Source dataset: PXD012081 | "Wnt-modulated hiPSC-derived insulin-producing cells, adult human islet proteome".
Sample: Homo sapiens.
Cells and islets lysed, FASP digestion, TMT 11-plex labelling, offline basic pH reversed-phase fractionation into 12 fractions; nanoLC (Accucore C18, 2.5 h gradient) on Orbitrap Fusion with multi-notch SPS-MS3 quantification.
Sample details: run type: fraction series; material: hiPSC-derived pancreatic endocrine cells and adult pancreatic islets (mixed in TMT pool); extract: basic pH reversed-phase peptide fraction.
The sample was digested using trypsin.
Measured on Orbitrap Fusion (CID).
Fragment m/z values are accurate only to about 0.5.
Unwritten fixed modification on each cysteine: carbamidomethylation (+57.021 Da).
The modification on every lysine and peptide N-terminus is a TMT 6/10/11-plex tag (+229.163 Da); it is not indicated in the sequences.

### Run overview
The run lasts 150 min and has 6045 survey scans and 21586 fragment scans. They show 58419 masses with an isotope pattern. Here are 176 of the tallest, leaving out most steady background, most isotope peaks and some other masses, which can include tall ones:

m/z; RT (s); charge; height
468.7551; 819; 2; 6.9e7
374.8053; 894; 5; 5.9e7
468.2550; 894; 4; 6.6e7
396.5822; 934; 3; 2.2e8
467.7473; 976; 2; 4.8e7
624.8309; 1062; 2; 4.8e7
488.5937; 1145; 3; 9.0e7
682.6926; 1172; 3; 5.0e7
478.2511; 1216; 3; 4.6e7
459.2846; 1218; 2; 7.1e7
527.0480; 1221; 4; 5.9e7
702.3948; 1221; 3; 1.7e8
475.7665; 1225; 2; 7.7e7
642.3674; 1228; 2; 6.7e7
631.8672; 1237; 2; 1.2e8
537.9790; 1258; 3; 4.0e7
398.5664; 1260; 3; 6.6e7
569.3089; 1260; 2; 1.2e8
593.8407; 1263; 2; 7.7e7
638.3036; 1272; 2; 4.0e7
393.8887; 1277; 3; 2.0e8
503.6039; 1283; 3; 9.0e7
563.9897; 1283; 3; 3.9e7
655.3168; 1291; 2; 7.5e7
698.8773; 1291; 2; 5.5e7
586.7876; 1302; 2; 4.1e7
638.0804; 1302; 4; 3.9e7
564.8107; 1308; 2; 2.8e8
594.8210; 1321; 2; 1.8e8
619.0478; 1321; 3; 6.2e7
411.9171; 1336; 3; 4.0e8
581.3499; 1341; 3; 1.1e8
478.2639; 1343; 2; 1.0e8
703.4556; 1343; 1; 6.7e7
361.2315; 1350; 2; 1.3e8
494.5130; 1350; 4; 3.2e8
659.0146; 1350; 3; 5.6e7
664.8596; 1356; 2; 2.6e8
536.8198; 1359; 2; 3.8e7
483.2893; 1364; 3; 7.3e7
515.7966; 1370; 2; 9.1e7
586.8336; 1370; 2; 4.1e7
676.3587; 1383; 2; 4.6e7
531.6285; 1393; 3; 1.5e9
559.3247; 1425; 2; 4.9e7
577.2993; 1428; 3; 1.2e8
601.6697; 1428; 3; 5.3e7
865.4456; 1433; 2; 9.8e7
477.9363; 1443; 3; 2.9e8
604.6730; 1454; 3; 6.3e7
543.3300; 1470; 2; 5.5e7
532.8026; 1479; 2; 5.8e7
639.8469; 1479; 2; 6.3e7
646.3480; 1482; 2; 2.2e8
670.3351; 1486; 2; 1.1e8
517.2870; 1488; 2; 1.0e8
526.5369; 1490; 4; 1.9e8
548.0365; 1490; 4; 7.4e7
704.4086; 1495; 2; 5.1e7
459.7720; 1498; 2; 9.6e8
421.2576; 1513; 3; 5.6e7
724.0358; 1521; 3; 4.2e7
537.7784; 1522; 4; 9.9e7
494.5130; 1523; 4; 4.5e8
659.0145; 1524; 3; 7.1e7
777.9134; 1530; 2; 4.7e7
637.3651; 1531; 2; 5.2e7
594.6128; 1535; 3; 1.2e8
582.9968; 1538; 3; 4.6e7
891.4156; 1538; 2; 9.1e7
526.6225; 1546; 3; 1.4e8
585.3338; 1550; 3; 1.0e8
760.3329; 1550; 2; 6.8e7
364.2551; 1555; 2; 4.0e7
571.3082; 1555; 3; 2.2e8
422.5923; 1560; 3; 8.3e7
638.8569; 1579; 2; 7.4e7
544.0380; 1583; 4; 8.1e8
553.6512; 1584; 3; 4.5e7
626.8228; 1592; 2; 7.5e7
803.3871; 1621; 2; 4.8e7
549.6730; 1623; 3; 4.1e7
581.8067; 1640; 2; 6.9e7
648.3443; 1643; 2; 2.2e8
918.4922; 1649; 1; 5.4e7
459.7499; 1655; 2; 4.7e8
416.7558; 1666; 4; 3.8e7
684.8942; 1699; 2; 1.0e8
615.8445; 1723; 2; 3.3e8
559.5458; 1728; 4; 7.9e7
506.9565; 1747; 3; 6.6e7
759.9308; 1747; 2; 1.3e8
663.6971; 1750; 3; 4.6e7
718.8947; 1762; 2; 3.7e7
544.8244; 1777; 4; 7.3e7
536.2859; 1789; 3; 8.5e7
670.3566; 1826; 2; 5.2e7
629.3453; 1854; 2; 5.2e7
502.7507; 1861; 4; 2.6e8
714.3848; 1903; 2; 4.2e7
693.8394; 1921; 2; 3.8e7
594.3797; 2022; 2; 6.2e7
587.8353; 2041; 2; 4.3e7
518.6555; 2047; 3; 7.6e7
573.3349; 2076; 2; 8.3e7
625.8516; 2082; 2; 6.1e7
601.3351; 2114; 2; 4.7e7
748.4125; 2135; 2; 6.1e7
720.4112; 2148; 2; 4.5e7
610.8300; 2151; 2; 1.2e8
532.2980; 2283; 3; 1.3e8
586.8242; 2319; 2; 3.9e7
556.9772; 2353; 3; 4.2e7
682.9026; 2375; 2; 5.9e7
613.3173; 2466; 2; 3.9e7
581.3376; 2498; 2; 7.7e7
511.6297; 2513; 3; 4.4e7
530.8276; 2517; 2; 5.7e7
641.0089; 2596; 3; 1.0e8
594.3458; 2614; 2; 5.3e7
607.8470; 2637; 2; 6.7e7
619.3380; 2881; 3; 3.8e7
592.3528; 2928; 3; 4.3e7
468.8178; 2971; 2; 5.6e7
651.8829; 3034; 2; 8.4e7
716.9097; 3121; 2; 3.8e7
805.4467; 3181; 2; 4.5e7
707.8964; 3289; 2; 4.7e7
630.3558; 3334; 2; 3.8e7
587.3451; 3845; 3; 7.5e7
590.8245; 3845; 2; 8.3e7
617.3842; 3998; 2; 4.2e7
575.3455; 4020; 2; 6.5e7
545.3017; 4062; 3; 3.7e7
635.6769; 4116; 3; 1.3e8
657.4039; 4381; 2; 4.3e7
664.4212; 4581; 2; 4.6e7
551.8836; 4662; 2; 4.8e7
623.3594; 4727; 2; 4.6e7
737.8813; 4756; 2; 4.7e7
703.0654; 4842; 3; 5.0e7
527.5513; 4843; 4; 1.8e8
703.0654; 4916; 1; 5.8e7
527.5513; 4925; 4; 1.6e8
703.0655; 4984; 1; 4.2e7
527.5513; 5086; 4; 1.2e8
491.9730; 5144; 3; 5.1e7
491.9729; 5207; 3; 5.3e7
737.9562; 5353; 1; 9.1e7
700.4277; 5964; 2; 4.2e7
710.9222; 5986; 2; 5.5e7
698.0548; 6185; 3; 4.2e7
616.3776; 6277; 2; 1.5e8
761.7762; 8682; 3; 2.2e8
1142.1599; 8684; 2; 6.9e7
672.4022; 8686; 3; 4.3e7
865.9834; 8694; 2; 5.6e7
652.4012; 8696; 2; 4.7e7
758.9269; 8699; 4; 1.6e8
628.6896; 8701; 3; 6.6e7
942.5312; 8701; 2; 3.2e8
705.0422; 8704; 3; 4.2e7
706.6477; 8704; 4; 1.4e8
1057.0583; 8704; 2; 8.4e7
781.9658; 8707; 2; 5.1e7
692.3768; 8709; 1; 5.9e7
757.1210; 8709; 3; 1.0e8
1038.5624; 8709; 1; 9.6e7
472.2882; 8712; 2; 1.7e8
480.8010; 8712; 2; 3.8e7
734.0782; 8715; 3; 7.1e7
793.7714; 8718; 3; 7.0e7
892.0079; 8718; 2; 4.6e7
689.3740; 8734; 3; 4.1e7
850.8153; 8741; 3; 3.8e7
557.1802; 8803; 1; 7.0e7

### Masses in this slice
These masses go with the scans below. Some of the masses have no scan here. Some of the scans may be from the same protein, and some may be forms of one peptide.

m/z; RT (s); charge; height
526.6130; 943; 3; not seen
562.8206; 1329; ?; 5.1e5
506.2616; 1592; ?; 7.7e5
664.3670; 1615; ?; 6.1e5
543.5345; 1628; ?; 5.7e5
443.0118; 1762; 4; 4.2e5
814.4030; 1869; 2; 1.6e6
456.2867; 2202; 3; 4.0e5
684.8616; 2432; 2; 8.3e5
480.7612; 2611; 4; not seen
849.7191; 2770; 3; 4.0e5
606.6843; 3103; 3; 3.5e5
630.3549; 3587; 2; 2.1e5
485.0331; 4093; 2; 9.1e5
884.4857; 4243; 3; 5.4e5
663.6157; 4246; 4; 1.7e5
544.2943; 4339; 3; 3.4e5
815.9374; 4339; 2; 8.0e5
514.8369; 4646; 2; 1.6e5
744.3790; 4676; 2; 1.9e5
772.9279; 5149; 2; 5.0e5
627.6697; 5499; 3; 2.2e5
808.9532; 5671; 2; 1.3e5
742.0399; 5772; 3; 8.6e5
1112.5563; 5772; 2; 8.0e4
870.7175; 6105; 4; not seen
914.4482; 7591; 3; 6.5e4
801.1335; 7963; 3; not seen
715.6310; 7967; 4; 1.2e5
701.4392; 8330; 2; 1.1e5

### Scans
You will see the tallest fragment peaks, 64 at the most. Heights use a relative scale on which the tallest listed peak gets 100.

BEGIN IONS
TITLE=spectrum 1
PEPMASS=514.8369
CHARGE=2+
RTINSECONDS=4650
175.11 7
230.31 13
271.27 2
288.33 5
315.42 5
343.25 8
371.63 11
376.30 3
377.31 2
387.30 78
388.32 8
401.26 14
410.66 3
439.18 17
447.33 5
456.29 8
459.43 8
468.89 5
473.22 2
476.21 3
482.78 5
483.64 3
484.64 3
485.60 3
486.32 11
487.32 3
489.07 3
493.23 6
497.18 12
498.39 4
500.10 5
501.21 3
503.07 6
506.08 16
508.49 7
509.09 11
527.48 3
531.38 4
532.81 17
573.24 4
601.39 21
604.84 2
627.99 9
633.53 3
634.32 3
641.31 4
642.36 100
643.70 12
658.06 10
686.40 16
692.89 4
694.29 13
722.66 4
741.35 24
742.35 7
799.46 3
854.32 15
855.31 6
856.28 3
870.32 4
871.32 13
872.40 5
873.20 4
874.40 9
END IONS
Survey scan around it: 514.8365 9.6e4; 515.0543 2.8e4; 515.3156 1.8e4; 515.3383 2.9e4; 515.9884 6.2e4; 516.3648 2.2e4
Peak labels: 175.11: y1+; 387.30: y3+; 573.24: y5+; 686.40: y6+; 343.25: b1+; 456.29: b2+; 527.48: b3+; 642.36: b4+; 741.35: b5+; 506.08: p-H2O++; 388.32: y3+ isotope; 742.35: b5+ isotope
Assignment: IIADVIR
Estimated confidence: high, 99%

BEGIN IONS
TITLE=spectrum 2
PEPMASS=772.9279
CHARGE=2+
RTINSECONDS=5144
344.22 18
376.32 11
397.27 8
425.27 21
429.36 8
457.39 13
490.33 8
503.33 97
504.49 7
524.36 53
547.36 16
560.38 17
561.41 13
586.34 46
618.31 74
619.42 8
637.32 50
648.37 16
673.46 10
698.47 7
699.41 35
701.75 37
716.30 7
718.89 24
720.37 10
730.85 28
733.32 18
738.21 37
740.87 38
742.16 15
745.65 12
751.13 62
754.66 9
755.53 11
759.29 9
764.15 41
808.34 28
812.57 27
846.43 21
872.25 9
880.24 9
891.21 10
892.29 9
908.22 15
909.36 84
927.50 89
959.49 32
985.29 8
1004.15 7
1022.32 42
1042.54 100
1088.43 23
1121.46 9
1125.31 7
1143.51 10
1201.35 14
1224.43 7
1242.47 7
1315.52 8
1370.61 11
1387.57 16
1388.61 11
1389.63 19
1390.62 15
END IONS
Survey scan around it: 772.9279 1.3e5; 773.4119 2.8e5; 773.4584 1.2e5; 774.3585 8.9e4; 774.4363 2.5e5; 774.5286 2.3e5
Peak labels: 503.33: y4+; 618.31: y5+; 733.32: y6+; 846.43: y7+; 959.49: y8+; 1088.43: y9+; 344.22: b1+; 457.39: b2+; 586.34: b3+; 699.41: b4+; 812.57: b5+; 927.50: b6+; 1042.54: b7+; 1143.51: b8+; 1370.61: b10+; 716.30: y6-NH3+; 429.36: a2+; 764.15: p-H2O++; 504.49: y4+ isotope; 619.42: y5+ isotope
Assignment: NLEILDDTVQR
Estimated confidence: high, 99%

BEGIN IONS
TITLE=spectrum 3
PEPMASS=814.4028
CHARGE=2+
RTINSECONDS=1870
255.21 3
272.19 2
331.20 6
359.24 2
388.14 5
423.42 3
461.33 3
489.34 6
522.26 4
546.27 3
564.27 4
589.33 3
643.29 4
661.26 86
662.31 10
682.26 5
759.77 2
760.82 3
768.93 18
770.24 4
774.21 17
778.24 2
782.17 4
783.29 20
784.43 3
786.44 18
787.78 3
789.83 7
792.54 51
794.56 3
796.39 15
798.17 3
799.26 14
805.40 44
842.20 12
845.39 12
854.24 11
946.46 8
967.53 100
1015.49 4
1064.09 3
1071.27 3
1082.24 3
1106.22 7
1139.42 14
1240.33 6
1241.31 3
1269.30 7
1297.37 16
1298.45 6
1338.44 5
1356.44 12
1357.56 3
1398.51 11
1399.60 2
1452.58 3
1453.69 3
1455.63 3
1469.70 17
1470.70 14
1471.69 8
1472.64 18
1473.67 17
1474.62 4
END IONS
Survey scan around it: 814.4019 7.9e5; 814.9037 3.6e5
Peak labels: 272.19: y2+; 359.24: y3+; 522.26: y4+; 682.26: y5+; 783.29: y6+; 854.24: y7+; 967.53: y8+; 1139.42: y10+; 1240.33: y11+; 1297.37: y12+; 331.20: b1+; 388.14: b2+; 489.34: b3+; 546.27: b4+; 661.26: b5+; 774.21: b6+; 845.39: b7+; 946.46: b8+; 1356.44: b11+; 1453.69: b12+; 255.21: y2-NH3+; 643.29: b5-H2O+; 1338.44: b11-H2O+; 461.33: a3+; 805.40: p-H2O++; 662.31: b5+ isotope; 784.43: y6+ isotope; 1241.31: y11+ isotope; 1298.45: y12+ isotope; 1357.56: b11+ isotope
Assignment: TGTGDIATCYSPR
Estimated confidence: high, 99%

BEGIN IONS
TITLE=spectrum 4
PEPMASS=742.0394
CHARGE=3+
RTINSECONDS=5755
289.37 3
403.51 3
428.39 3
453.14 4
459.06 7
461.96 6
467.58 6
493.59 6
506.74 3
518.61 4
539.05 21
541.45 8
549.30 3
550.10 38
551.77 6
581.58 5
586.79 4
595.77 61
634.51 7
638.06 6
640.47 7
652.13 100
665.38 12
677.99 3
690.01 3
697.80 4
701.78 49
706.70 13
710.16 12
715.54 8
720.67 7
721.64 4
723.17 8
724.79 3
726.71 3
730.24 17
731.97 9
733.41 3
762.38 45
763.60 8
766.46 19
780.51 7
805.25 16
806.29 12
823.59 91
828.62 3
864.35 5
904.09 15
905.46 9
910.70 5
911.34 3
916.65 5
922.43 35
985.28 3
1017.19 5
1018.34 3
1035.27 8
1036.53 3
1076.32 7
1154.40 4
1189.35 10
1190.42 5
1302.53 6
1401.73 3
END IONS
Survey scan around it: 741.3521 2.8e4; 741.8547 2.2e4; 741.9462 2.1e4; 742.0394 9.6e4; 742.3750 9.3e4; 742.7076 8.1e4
Peak labels: 289.37: y2+; 665.38: y5+; 766.46: y6+; 823.59: y7+; 922.43: y8+; 461.96: y8++; 1035.27: y9+; 731.97: y13++; 634.51: b3+; 762.38: b4+; 539.05: b7++; 595.77: b8++; 652.13: b9++; 1401.73: b10+; 701.78: b10++; 730.24: b11++; 780.51: b12++; 805.25: y7-H2O+; 905.46: y8-NH3+; 723.17: y13-H2O++ or y13-NH3++
Assignment: YLQQPGCLLVGTNM[+15.9949]DNR
Estimated confidence: high, 99%

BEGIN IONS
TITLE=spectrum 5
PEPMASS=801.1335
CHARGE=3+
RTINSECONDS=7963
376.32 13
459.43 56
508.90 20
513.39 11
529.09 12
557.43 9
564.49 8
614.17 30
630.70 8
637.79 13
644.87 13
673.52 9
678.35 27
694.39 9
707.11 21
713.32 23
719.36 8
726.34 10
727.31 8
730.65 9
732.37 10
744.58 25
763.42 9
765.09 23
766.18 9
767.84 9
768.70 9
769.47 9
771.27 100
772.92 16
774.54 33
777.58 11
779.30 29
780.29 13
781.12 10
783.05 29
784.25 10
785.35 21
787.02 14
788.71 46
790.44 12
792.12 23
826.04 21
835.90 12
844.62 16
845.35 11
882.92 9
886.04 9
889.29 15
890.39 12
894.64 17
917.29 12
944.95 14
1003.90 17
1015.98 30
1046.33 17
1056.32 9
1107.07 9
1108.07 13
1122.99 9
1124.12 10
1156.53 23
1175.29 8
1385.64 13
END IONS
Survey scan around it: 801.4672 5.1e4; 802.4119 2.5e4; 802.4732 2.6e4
Peak labels: 614.17: y5+; 713.32: y6+; 1046.33: y9+; 1175.29: y10+; 644.87: y11++; 1385.64: y12+; 917.29: b4+; 459.43: b4++; 508.90: b5++; 557.43: b6++; 678.35: b8++; 707.11: b9++; 788.71: b10++; 894.64: b12++; 944.95: b13++; 785.35: b3-NH3+; 835.90: b11-H2O++; 774.54: a3+
Assignment: KNTDVPLEGYLVTPIQR
Estimated confidence: high, 99%

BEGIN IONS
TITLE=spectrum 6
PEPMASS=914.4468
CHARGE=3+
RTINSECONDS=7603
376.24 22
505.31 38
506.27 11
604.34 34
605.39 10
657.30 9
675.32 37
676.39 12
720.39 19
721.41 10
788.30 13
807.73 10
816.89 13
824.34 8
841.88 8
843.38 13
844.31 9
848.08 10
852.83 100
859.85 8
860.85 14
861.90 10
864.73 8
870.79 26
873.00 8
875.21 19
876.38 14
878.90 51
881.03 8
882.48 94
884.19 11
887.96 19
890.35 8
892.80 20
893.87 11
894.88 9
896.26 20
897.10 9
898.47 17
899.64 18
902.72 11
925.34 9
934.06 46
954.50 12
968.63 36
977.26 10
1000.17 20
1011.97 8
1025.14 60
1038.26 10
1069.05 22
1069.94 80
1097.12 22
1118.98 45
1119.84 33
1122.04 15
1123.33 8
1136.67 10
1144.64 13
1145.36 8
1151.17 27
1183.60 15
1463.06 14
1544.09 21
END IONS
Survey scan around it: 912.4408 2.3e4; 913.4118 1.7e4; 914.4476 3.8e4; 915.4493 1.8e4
Peak labels: 376.24: y1+; 505.31: y2+; 604.34: y3+; 675.32: y4+; 720.39: b4+; 954.50: b6+; 816.89: b11++; 852.83: b12++; 934.06: b13++; 977.26: b14++; 1069.94: b16++; 1118.98: b17++; 1183.60: b18++; 843.38: b12-H2O++; 1025.14: b15-H2O++; 506.27: y2+ isotope; 605.39: y3+ isotope; 676.39: y4+ isotope; 721.41: b4+ isotope
Assignment: LDYVSM[+15.9949]M[+15.9949]CNEQAYSLAVEK
Estimated confidence: fairly high, 90%

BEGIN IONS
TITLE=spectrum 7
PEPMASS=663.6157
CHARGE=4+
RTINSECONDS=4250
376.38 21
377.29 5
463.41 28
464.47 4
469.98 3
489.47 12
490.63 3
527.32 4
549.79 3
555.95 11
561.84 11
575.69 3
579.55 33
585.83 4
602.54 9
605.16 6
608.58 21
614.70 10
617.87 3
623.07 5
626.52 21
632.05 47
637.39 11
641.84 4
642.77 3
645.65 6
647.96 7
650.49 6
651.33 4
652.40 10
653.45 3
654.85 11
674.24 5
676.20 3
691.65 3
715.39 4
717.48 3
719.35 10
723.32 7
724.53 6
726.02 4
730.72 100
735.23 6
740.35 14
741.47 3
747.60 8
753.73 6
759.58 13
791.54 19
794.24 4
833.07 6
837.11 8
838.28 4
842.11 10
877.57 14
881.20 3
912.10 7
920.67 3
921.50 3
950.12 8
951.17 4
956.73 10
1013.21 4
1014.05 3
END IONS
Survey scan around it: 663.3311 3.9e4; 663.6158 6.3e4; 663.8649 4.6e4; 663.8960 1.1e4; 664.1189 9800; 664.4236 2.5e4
Peak labels: 376.38: y1+; 463.41: y2+; 626.52: y3+; 740.35: y4+; 1013.21: y18++; 791.54: b13++; 842.11: b14++; 877.57: b15++; 956.73: b17++; 377.29: y1+ isotope; 464.47: y2+ isotope; 741.47: y4+ isotope
Assignment: LQRPLTPGSSDSLTASANYSK
Estimated confidence: high, 99%

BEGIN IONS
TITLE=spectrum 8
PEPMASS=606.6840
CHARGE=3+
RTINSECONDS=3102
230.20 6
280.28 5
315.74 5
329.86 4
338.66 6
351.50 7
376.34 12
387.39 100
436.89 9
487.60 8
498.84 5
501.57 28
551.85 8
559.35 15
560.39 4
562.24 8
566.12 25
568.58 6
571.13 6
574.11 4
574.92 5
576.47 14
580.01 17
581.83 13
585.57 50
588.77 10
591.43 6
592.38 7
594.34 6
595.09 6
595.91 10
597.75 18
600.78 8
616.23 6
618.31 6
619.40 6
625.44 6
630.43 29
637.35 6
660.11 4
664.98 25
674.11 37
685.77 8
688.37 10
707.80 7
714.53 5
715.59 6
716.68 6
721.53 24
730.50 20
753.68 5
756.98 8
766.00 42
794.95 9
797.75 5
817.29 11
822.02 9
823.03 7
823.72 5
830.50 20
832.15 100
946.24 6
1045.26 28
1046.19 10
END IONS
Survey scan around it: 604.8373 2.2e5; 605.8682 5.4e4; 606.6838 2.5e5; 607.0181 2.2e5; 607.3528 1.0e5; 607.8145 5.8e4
Peak labels: 280.28: y5++; 688.37: y6+; 817.29: y7+; 616.23: y11++; 329.86: b2++; 387.39: b3++; 436.89: b4++; 501.57: b5++; 566.12: b6++; 674.11: b8++; 730.50: b9++; 766.00: b10++; 664.98: b8-H2O++; 721.53: b9-H2O++; 756.98: b10-H2O++; 559.35: y5+ or a1+; 630.43: b7++ or a2+; 600.78: p-H2O+++
Assignment: KADVEEESLALR
Estimated confidence: high, 99%

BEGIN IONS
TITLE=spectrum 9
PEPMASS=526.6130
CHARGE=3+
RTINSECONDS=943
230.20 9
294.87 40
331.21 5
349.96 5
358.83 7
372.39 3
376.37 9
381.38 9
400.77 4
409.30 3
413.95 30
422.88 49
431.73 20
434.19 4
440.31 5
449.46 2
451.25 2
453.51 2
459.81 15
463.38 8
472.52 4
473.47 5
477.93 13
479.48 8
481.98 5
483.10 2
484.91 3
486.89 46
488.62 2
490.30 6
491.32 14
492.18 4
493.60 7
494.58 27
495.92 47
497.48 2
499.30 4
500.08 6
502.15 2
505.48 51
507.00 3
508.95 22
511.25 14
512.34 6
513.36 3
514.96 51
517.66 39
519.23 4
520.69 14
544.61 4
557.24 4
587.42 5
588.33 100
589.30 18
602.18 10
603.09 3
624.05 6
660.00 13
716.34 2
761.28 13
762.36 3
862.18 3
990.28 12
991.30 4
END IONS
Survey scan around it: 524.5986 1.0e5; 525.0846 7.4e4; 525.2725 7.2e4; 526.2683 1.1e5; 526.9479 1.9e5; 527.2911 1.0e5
Peak labels: 376.37: y1+; 491.32: y2+; 588.33: y3+; 294.87: y3++; 716.34: y4+; 409.30: y5++; 459.81: y6++; 434.19: b2+; 761.28: b5+; 381.38: b5++; 431.73: b6++; 990.28: b7+; 495.92: b7++; 602.18: b9++; 422.88: b6-H2O++; 486.89: b7-H2O++; 520.69: p-H2O+++; 492.18: y2+ isotope; 589.30: y3+ isotope; 762.36: b5+ isotope; 991.30: b7+ isotope
Assignment: GM[+15.9949]PETTQPDK
Estimated confidence: high, 99%

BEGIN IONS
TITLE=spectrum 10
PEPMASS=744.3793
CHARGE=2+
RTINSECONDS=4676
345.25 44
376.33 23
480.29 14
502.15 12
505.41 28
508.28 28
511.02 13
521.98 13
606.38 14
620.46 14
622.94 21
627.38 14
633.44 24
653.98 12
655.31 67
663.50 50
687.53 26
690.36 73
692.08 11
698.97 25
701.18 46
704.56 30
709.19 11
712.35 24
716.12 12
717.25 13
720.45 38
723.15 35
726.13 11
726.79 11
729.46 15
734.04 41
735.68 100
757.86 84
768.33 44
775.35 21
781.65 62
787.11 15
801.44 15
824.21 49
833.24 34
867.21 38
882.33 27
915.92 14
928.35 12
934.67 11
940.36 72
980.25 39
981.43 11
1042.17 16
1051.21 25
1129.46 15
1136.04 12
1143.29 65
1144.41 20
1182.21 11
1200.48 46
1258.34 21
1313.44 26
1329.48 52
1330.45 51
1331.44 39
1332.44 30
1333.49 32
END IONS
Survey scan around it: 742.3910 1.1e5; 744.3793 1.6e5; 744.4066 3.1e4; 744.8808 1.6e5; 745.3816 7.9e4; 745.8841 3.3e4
Peak labels: 606.38: y5+; 720.45: y6+; 833.24: y7+; 980.25: y8+; 1143.29: y9+; 345.25: b1+; 508.28: b2+; 655.31: b3+; 768.33: b4+; 882.33: b5+; 1129.46: b7+; 1200.48: b8+; 1313.44: b9+; 480.29: a2+; 627.38: a3+; 735.68: p-H2O++; 981.43: y8+ isotope; 1144.41: y9+ isotope
Assignment: DYFLNCSALR
Estimated confidence: high, 99%

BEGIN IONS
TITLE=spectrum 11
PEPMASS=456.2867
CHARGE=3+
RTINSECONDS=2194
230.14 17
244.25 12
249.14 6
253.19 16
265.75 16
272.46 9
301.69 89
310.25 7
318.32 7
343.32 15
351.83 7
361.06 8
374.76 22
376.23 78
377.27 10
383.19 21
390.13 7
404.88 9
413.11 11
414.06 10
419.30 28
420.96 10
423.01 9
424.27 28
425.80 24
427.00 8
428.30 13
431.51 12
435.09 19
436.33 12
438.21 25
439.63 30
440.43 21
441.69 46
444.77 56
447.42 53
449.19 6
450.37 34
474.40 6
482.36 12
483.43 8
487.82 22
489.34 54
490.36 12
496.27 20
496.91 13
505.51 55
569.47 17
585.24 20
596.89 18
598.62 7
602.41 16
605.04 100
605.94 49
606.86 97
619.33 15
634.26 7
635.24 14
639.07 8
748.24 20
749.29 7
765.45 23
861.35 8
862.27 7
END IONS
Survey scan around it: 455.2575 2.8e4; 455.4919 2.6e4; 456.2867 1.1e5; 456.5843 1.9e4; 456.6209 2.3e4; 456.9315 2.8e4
Peak labels: 376.23: y1+; 489.34: y2+; 244.25: b2++; 439.63: b5++; 496.27: b6++; 301.69: b3++ or y3++; 383.19: b4++ or y4++; 602.41: y3+ or b3+; 765.45: y4+ or b4+; 450.37: p-H2O+++; 377.27: y1+ isotope; 490.36: y2+ isotope
Assignment: TRDYLIK
Estimated confidence: fairly high, 95%

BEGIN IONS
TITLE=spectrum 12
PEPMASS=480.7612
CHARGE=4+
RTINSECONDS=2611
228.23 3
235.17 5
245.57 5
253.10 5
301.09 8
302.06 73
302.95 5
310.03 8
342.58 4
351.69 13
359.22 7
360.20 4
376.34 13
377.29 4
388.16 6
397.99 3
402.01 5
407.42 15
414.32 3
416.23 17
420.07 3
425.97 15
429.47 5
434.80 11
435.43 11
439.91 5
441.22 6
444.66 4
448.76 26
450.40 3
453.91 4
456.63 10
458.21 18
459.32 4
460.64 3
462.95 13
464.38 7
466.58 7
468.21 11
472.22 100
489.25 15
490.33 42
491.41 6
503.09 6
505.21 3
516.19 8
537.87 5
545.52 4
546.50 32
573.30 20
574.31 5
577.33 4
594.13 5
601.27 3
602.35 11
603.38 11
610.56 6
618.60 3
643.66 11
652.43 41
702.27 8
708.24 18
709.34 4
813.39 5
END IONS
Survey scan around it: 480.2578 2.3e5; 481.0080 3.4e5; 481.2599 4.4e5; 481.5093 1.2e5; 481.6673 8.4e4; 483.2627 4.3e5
Peak labels: 376.34: y1+; 702.27: y4+; 351.69: y4++; 489.25: y6++; 301.09: b1+; 416.23: b2+; 472.22: b7++; 388.16: a2+; 377.29: y1+ isotope
Assignment: ADIAMVICDTPQK
Estimated confidence: low, 60%
Alternatives: something else, low, 40%

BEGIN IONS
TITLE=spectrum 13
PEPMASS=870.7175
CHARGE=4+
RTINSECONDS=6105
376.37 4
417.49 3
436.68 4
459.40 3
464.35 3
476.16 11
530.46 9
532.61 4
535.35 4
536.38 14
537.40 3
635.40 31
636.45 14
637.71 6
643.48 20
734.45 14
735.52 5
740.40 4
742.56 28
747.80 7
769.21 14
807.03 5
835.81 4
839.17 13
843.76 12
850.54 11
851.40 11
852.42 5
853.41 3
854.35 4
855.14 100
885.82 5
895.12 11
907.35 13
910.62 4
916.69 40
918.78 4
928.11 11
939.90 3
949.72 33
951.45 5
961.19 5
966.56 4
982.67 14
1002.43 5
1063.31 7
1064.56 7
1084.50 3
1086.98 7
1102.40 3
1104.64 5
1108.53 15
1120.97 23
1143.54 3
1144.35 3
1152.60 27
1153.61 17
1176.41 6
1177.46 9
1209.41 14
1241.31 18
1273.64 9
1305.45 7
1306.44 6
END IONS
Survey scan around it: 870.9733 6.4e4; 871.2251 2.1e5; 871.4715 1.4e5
Peak labels: 376.37: y1+; 536.38: y2+; 635.40: y3+; 734.45: y4+; 1273.64: y9+; 1152.60: y16++; 1209.41: y17++; 464.35: b2+; 535.35: b3+; 966.56: b14++; 1305.45: b20++; 850.54: b12-H2O++; 537.40: y2+ isotope; 735.52: y4+ isotope
Assignment: YAATSQVLLPSKDVM[+15.9949]QGTDEHVVCK
Estimated confidence: high, 99%

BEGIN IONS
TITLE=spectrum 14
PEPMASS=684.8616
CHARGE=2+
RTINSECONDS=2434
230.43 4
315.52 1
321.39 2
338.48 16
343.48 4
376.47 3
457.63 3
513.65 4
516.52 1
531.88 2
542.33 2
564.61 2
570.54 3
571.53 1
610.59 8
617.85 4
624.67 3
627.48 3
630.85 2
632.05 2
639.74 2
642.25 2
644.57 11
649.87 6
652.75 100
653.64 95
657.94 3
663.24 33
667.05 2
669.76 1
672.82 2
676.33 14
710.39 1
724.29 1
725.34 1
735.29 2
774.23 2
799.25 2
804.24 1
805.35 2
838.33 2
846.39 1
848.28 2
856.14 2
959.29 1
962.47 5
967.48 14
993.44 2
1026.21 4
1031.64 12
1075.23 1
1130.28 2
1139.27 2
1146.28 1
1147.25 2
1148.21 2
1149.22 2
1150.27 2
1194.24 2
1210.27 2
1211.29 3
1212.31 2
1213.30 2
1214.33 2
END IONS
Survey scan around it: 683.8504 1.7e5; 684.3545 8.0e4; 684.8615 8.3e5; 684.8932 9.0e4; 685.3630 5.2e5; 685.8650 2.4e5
Peak labels: 338.48: y2+; 343.48: b1+; 457.63: b2+; 570.54: b3+; 627.48: b4+; 1031.64: b7+; 610.59: b4-NH3+; 676.33: p-H2O++; 571.53: b3+ isotope
Assignment: LNLGM[+15.9949]QEYR
Estimated confidence: high, 99%

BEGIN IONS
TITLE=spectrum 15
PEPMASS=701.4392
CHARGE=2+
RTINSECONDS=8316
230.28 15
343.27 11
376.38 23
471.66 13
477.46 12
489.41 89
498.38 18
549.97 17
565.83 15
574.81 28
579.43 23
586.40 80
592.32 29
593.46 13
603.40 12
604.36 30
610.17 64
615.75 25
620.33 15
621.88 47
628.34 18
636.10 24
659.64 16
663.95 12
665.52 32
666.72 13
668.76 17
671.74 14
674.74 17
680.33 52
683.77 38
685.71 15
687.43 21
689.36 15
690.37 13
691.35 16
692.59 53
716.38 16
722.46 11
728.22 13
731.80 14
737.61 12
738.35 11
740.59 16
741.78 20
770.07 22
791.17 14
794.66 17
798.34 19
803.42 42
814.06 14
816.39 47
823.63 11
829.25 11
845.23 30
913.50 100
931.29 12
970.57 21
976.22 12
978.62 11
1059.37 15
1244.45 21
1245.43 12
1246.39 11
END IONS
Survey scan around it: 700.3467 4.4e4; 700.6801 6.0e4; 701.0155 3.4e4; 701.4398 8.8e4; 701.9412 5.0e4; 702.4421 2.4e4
Peak labels: 376.38: y1+; 489.41: y2+; 604.36: y3+; 816.39: y5+; 343.27: b1+; 586.40: b3+; 798.34: b5+; 913.50: b6+; 692.59: p-H2O++
Assignment: IQDLVDLK
Estimated confidence: high, 98%

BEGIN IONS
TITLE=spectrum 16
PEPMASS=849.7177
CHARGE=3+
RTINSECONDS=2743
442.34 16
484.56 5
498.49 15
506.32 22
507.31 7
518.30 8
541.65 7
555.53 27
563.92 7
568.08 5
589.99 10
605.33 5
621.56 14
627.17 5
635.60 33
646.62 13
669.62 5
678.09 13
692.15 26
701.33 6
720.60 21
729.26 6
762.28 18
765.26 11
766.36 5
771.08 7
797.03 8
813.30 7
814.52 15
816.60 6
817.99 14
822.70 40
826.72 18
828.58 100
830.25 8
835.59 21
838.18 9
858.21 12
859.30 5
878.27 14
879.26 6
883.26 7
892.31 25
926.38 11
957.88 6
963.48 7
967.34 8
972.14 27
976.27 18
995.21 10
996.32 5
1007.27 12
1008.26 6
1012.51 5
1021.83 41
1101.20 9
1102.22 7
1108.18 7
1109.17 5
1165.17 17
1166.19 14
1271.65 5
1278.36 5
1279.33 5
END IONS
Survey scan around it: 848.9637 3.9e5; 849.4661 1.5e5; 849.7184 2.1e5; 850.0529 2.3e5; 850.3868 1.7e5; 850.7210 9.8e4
Peak labels: 506.32: y4+; 605.33: y5+; 765.26: y6+; 878.27: y7+; 1007.27: y8+; 1278.36: y11+; 518.30: b2+; 729.26: b4+; 858.21: b5+; 995.21: b6+; 498.49: b6++; 635.60: b8++; 692.15: b9++; 720.60: b10++; 835.59: b12++; 892.31: b13++; 972.14: b14++; 1021.83: b15++; 507.31: y4+ isotope; 766.36: y6+ isotope; 859.30: b5+ isotope; 879.26: y7+ isotope; 996.32: b6+ isotope; 1008.26: y8+ isotope; 1279.33: y11+ isotope
Assignment: CQPNEHNCLGTELCVPM[+15.9949]SR
Estimated confidence: high, 99%

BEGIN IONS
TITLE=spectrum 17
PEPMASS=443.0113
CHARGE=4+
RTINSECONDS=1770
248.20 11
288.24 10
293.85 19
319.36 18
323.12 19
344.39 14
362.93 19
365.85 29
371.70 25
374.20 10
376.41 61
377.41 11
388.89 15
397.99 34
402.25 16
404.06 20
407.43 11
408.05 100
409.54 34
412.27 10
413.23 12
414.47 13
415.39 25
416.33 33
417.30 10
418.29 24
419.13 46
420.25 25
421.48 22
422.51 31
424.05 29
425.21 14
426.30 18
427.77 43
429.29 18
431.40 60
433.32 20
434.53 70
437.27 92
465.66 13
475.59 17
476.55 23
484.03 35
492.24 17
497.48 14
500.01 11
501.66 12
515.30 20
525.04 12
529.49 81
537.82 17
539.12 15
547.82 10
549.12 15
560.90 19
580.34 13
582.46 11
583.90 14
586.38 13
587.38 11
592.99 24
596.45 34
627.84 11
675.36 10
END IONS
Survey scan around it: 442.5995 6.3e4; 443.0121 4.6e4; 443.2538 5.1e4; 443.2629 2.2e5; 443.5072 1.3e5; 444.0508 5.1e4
Peak labels: 288.24: y2+; 416.33: y3+; 515.30: y4+; 675.36: y5+; 402.25: y6++; 484.03: b4++; 547.82: b5++; 627.84: b6++; 419.13: b6+++ or b3++; 417.30: y3+ isotope
Assignment: KHLEQCVQLR
Estimated confidence: high, 99%

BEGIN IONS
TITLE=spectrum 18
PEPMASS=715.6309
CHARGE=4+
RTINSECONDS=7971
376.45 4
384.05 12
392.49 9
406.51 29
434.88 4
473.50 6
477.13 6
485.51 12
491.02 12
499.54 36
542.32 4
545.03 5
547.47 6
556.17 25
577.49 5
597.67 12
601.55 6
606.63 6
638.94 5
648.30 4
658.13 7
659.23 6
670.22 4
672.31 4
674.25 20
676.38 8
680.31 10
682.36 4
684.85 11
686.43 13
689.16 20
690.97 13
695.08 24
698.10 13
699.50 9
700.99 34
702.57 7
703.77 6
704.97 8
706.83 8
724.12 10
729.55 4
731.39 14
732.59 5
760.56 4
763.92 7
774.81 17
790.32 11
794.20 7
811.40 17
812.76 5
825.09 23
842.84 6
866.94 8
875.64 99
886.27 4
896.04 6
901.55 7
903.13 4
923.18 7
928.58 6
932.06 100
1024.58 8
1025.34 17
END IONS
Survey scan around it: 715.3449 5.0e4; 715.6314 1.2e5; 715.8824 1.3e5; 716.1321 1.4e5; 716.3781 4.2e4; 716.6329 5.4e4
Peak labels: 731.39: y7+; 724.12: y11++; 825.09: y13++; 875.64: y14++; 932.06: y15++; 1025.34: y16++; 674.25: b4+; 811.40: b5+; 406.51: b5++; 499.54: b6++; 556.17: b7++; 542.32: b3-H2O+; 732.59: y7+ isotope
Assignment: VCANHWITTTMNLKPLSGSDR
Estimated confidence: high, 99%

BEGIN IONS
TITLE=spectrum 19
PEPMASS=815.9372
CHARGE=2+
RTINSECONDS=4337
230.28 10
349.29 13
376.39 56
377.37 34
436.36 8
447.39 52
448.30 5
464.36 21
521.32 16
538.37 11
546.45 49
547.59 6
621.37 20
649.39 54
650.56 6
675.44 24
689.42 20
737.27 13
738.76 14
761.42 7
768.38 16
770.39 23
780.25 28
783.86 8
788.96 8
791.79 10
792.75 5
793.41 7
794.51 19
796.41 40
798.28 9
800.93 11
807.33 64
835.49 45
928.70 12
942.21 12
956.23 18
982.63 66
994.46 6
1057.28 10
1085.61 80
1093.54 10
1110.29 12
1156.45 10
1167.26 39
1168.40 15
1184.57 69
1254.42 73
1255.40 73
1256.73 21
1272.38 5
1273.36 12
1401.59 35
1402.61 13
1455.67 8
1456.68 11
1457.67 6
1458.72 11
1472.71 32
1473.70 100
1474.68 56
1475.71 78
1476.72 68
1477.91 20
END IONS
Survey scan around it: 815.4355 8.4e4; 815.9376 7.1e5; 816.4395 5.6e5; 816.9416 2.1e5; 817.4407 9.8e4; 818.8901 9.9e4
Peak labels: 376.39: y1+; 447.39: y2+; 546.45: y3+; 675.44: y4+; 835.49: y5+; 982.63: y6+; 1254.42: y9+; 464.36: b2+; 521.32: b3+; 649.39: b4+; 796.41: b5+; 1085.61: b7+; 1184.57: b8+; 1093.54: y7-NH3+; 349.29: a1+; 436.36: a2+; 621.37: a4+; 807.33: p-H2O++; 448.30: y2+ isotope; 547.59: y3+ isotope; 650.56: b4+ isotope; 1255.40: y9+ isotope
Assignment: FSGQFCEVAK
Estimated confidence: high, 99%

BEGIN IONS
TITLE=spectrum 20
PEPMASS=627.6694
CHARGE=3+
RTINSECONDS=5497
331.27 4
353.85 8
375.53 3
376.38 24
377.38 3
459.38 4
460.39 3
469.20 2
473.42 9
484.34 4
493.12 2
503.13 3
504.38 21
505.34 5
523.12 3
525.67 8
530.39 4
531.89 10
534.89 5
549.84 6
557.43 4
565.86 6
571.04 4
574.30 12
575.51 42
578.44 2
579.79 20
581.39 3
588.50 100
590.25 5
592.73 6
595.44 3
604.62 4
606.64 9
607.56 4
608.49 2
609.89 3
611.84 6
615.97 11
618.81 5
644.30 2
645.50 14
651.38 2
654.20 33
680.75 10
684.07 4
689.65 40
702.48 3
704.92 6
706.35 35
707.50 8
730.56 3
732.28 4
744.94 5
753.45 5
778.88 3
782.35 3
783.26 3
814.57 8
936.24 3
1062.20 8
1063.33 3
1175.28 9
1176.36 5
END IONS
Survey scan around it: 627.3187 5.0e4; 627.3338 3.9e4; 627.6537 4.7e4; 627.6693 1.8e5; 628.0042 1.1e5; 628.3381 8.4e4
Peak labels: 376.38: y1+; 504.38: y2+; 706.35: y4+; 331.27: b1+; 459.38: b3+; 732.28: b5+; 531.89: b8++; 588.50: b9++; 654.20: b10++; 689.65: b11++; 753.45: b12++; 575.51: y3+ or y8++; 579.79: b9-H2O++ or b9-NH3++; 680.75: b11-H2O++ or b11-NH3++; 377.38: y1+ isotope; 505.34: y2+ isotope; 707.50: y4+ isotope
Assignment: TGASWTDNIMAQK
Estimated confidence: high, 98%

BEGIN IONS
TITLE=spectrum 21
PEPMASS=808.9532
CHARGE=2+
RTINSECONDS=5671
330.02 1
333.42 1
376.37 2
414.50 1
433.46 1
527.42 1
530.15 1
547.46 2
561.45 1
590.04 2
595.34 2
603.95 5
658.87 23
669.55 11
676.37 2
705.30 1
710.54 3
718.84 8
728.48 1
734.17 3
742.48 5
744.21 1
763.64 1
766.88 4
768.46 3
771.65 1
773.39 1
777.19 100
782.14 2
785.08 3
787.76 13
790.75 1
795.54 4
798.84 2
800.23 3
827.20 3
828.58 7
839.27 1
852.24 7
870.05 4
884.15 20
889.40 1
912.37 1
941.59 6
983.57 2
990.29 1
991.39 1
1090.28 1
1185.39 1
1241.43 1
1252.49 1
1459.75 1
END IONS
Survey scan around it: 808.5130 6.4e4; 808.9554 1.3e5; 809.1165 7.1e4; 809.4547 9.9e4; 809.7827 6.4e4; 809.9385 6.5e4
Peak labels: 983.57: y9+; 658.87: y12++; 710.54: y6-H2O+; 800.23: p-H2O++
Assignment: AGM[+15.9949]EAALLNVNLR
Estimated confidence: medium, 65%
Alternatives: something else, very low, 35%

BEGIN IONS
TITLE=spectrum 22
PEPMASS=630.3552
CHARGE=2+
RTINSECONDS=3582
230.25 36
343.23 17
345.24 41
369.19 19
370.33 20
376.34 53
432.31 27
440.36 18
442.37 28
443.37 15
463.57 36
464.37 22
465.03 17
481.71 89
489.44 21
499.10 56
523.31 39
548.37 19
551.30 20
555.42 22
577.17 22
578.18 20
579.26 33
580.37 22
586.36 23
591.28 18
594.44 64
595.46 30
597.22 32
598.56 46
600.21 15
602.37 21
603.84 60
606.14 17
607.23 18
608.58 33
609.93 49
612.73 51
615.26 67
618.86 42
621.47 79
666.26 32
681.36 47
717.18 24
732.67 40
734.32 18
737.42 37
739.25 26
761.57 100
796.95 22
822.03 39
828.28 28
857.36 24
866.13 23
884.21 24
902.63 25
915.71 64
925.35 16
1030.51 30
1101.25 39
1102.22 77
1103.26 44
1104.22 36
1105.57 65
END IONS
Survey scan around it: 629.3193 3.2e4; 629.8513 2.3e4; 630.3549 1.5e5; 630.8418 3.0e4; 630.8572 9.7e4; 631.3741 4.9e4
Peak labels: 376.34: y1+; 523.31: y2+; 594.44: y3+; 681.36: y4+; 915.71: y6+; 345.24: b1+; 432.31: b2+; 579.26: b3+; 666.26: b4+; 737.42: b5+; 551.30: a3+; 621.47: p-H2O++; 595.46: y3+ isotope
Assignment: DSFSAFK
Estimated confidence: high, 99%

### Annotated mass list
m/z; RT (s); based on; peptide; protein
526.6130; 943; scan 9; GM[+15.9949]PETTQPDK; BAG3
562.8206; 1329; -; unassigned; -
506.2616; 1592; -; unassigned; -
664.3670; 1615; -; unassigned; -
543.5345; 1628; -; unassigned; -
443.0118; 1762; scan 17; KHLEQCVQLR; TRIO
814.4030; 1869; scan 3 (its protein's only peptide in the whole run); TGTGDIATCYSPR; ARHGEF12 (rests on one peptide)
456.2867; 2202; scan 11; TRDYLIK; RANBP2 (or a close relative)
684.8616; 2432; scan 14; LNLGM[+15.9949]QEYR; RSBN1
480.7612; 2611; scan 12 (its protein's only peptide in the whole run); ADIAMVICDTPQK (uncertain); ACSL5, if the peptide is right (rests on one peptide)
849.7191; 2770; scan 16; CQPNEHNCLGTELCVPM[+15.9949]SR; LRP1
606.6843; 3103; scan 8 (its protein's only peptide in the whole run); KADVEEESLALR; MKI67 (rests on one peptide)
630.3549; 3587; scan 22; DSFSAFK; ATG2B
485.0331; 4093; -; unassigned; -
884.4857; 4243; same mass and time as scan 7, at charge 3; LQRPLTPGSSDSLTASANYSK; TRIO
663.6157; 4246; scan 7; LQRPLTPGSSDSLTASANYSK; TRIO
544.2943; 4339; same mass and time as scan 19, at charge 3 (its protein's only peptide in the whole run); FSGQFCEVAK; CRB2 (rests on one peptide)
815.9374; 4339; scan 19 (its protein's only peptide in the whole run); FSGQFCEVAK; CRB2 (rests on one peptide)
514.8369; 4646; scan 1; IIADVIR; WRN
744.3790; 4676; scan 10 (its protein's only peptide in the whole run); DYFLNCSALR; DHX32 (rests on one peptide)
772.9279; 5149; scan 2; NLEILDDTVQR; WRN
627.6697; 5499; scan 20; TGASWTDNIMAQK; ARPIN
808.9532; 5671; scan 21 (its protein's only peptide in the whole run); AGM[+15.9949]EAALLNVNLR (uncertain); SLC27A1, if the peptide is right (rests on one peptide)
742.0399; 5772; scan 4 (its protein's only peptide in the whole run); YLQQPGCLLVGTNM[+15.9949]DNR; PGP (rests on one peptide)
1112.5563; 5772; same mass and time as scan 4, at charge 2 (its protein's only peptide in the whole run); YLQQPGCLLVGTNM[+15.9949]DNR; PGP (rests on one peptide)
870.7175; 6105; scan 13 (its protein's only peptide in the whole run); YAATSQVLLPSKDVM[+15.9949]QGTDEHVVCK; IGHM (rests on one peptide)
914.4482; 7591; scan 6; LDYVSM[+15.9949]M[+15.9949]CNEQAYSLAVEK; NDUFS2
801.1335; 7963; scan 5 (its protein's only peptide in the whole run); KNTDVPLEGYLVTPIQR; PREX2 (rests on one peptide)
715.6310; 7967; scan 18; VCANHWITTTMNLKPLSGSDR; RANBP2 (or a close relative)
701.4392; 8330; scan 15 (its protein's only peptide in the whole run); IQDLVDLK; WDR19 (rests on one peptide)

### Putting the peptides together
- Scans 1 and 2: 2 peptides of Bifunctional 3'-5' exonuclease/ATP-dependent helicase WRN (WRN, Q14191). These scans cover residues 226-236 and 1315-1321 of its 1432 residues.
- Scans 7 and 17: 2 peptides of Triple functional domain protein (TRIO, O75962). These scans cover residues 512-532 and 901-910 of its 3097 residues.
- Scans 11 and 18: 2 peptides of E3 SUMO-protein ligase RanBP2 (RANBP2, P49792). These scans cover residues 714-720 and 2083-2103 of its 3224 residues. Each could also come from a close relative.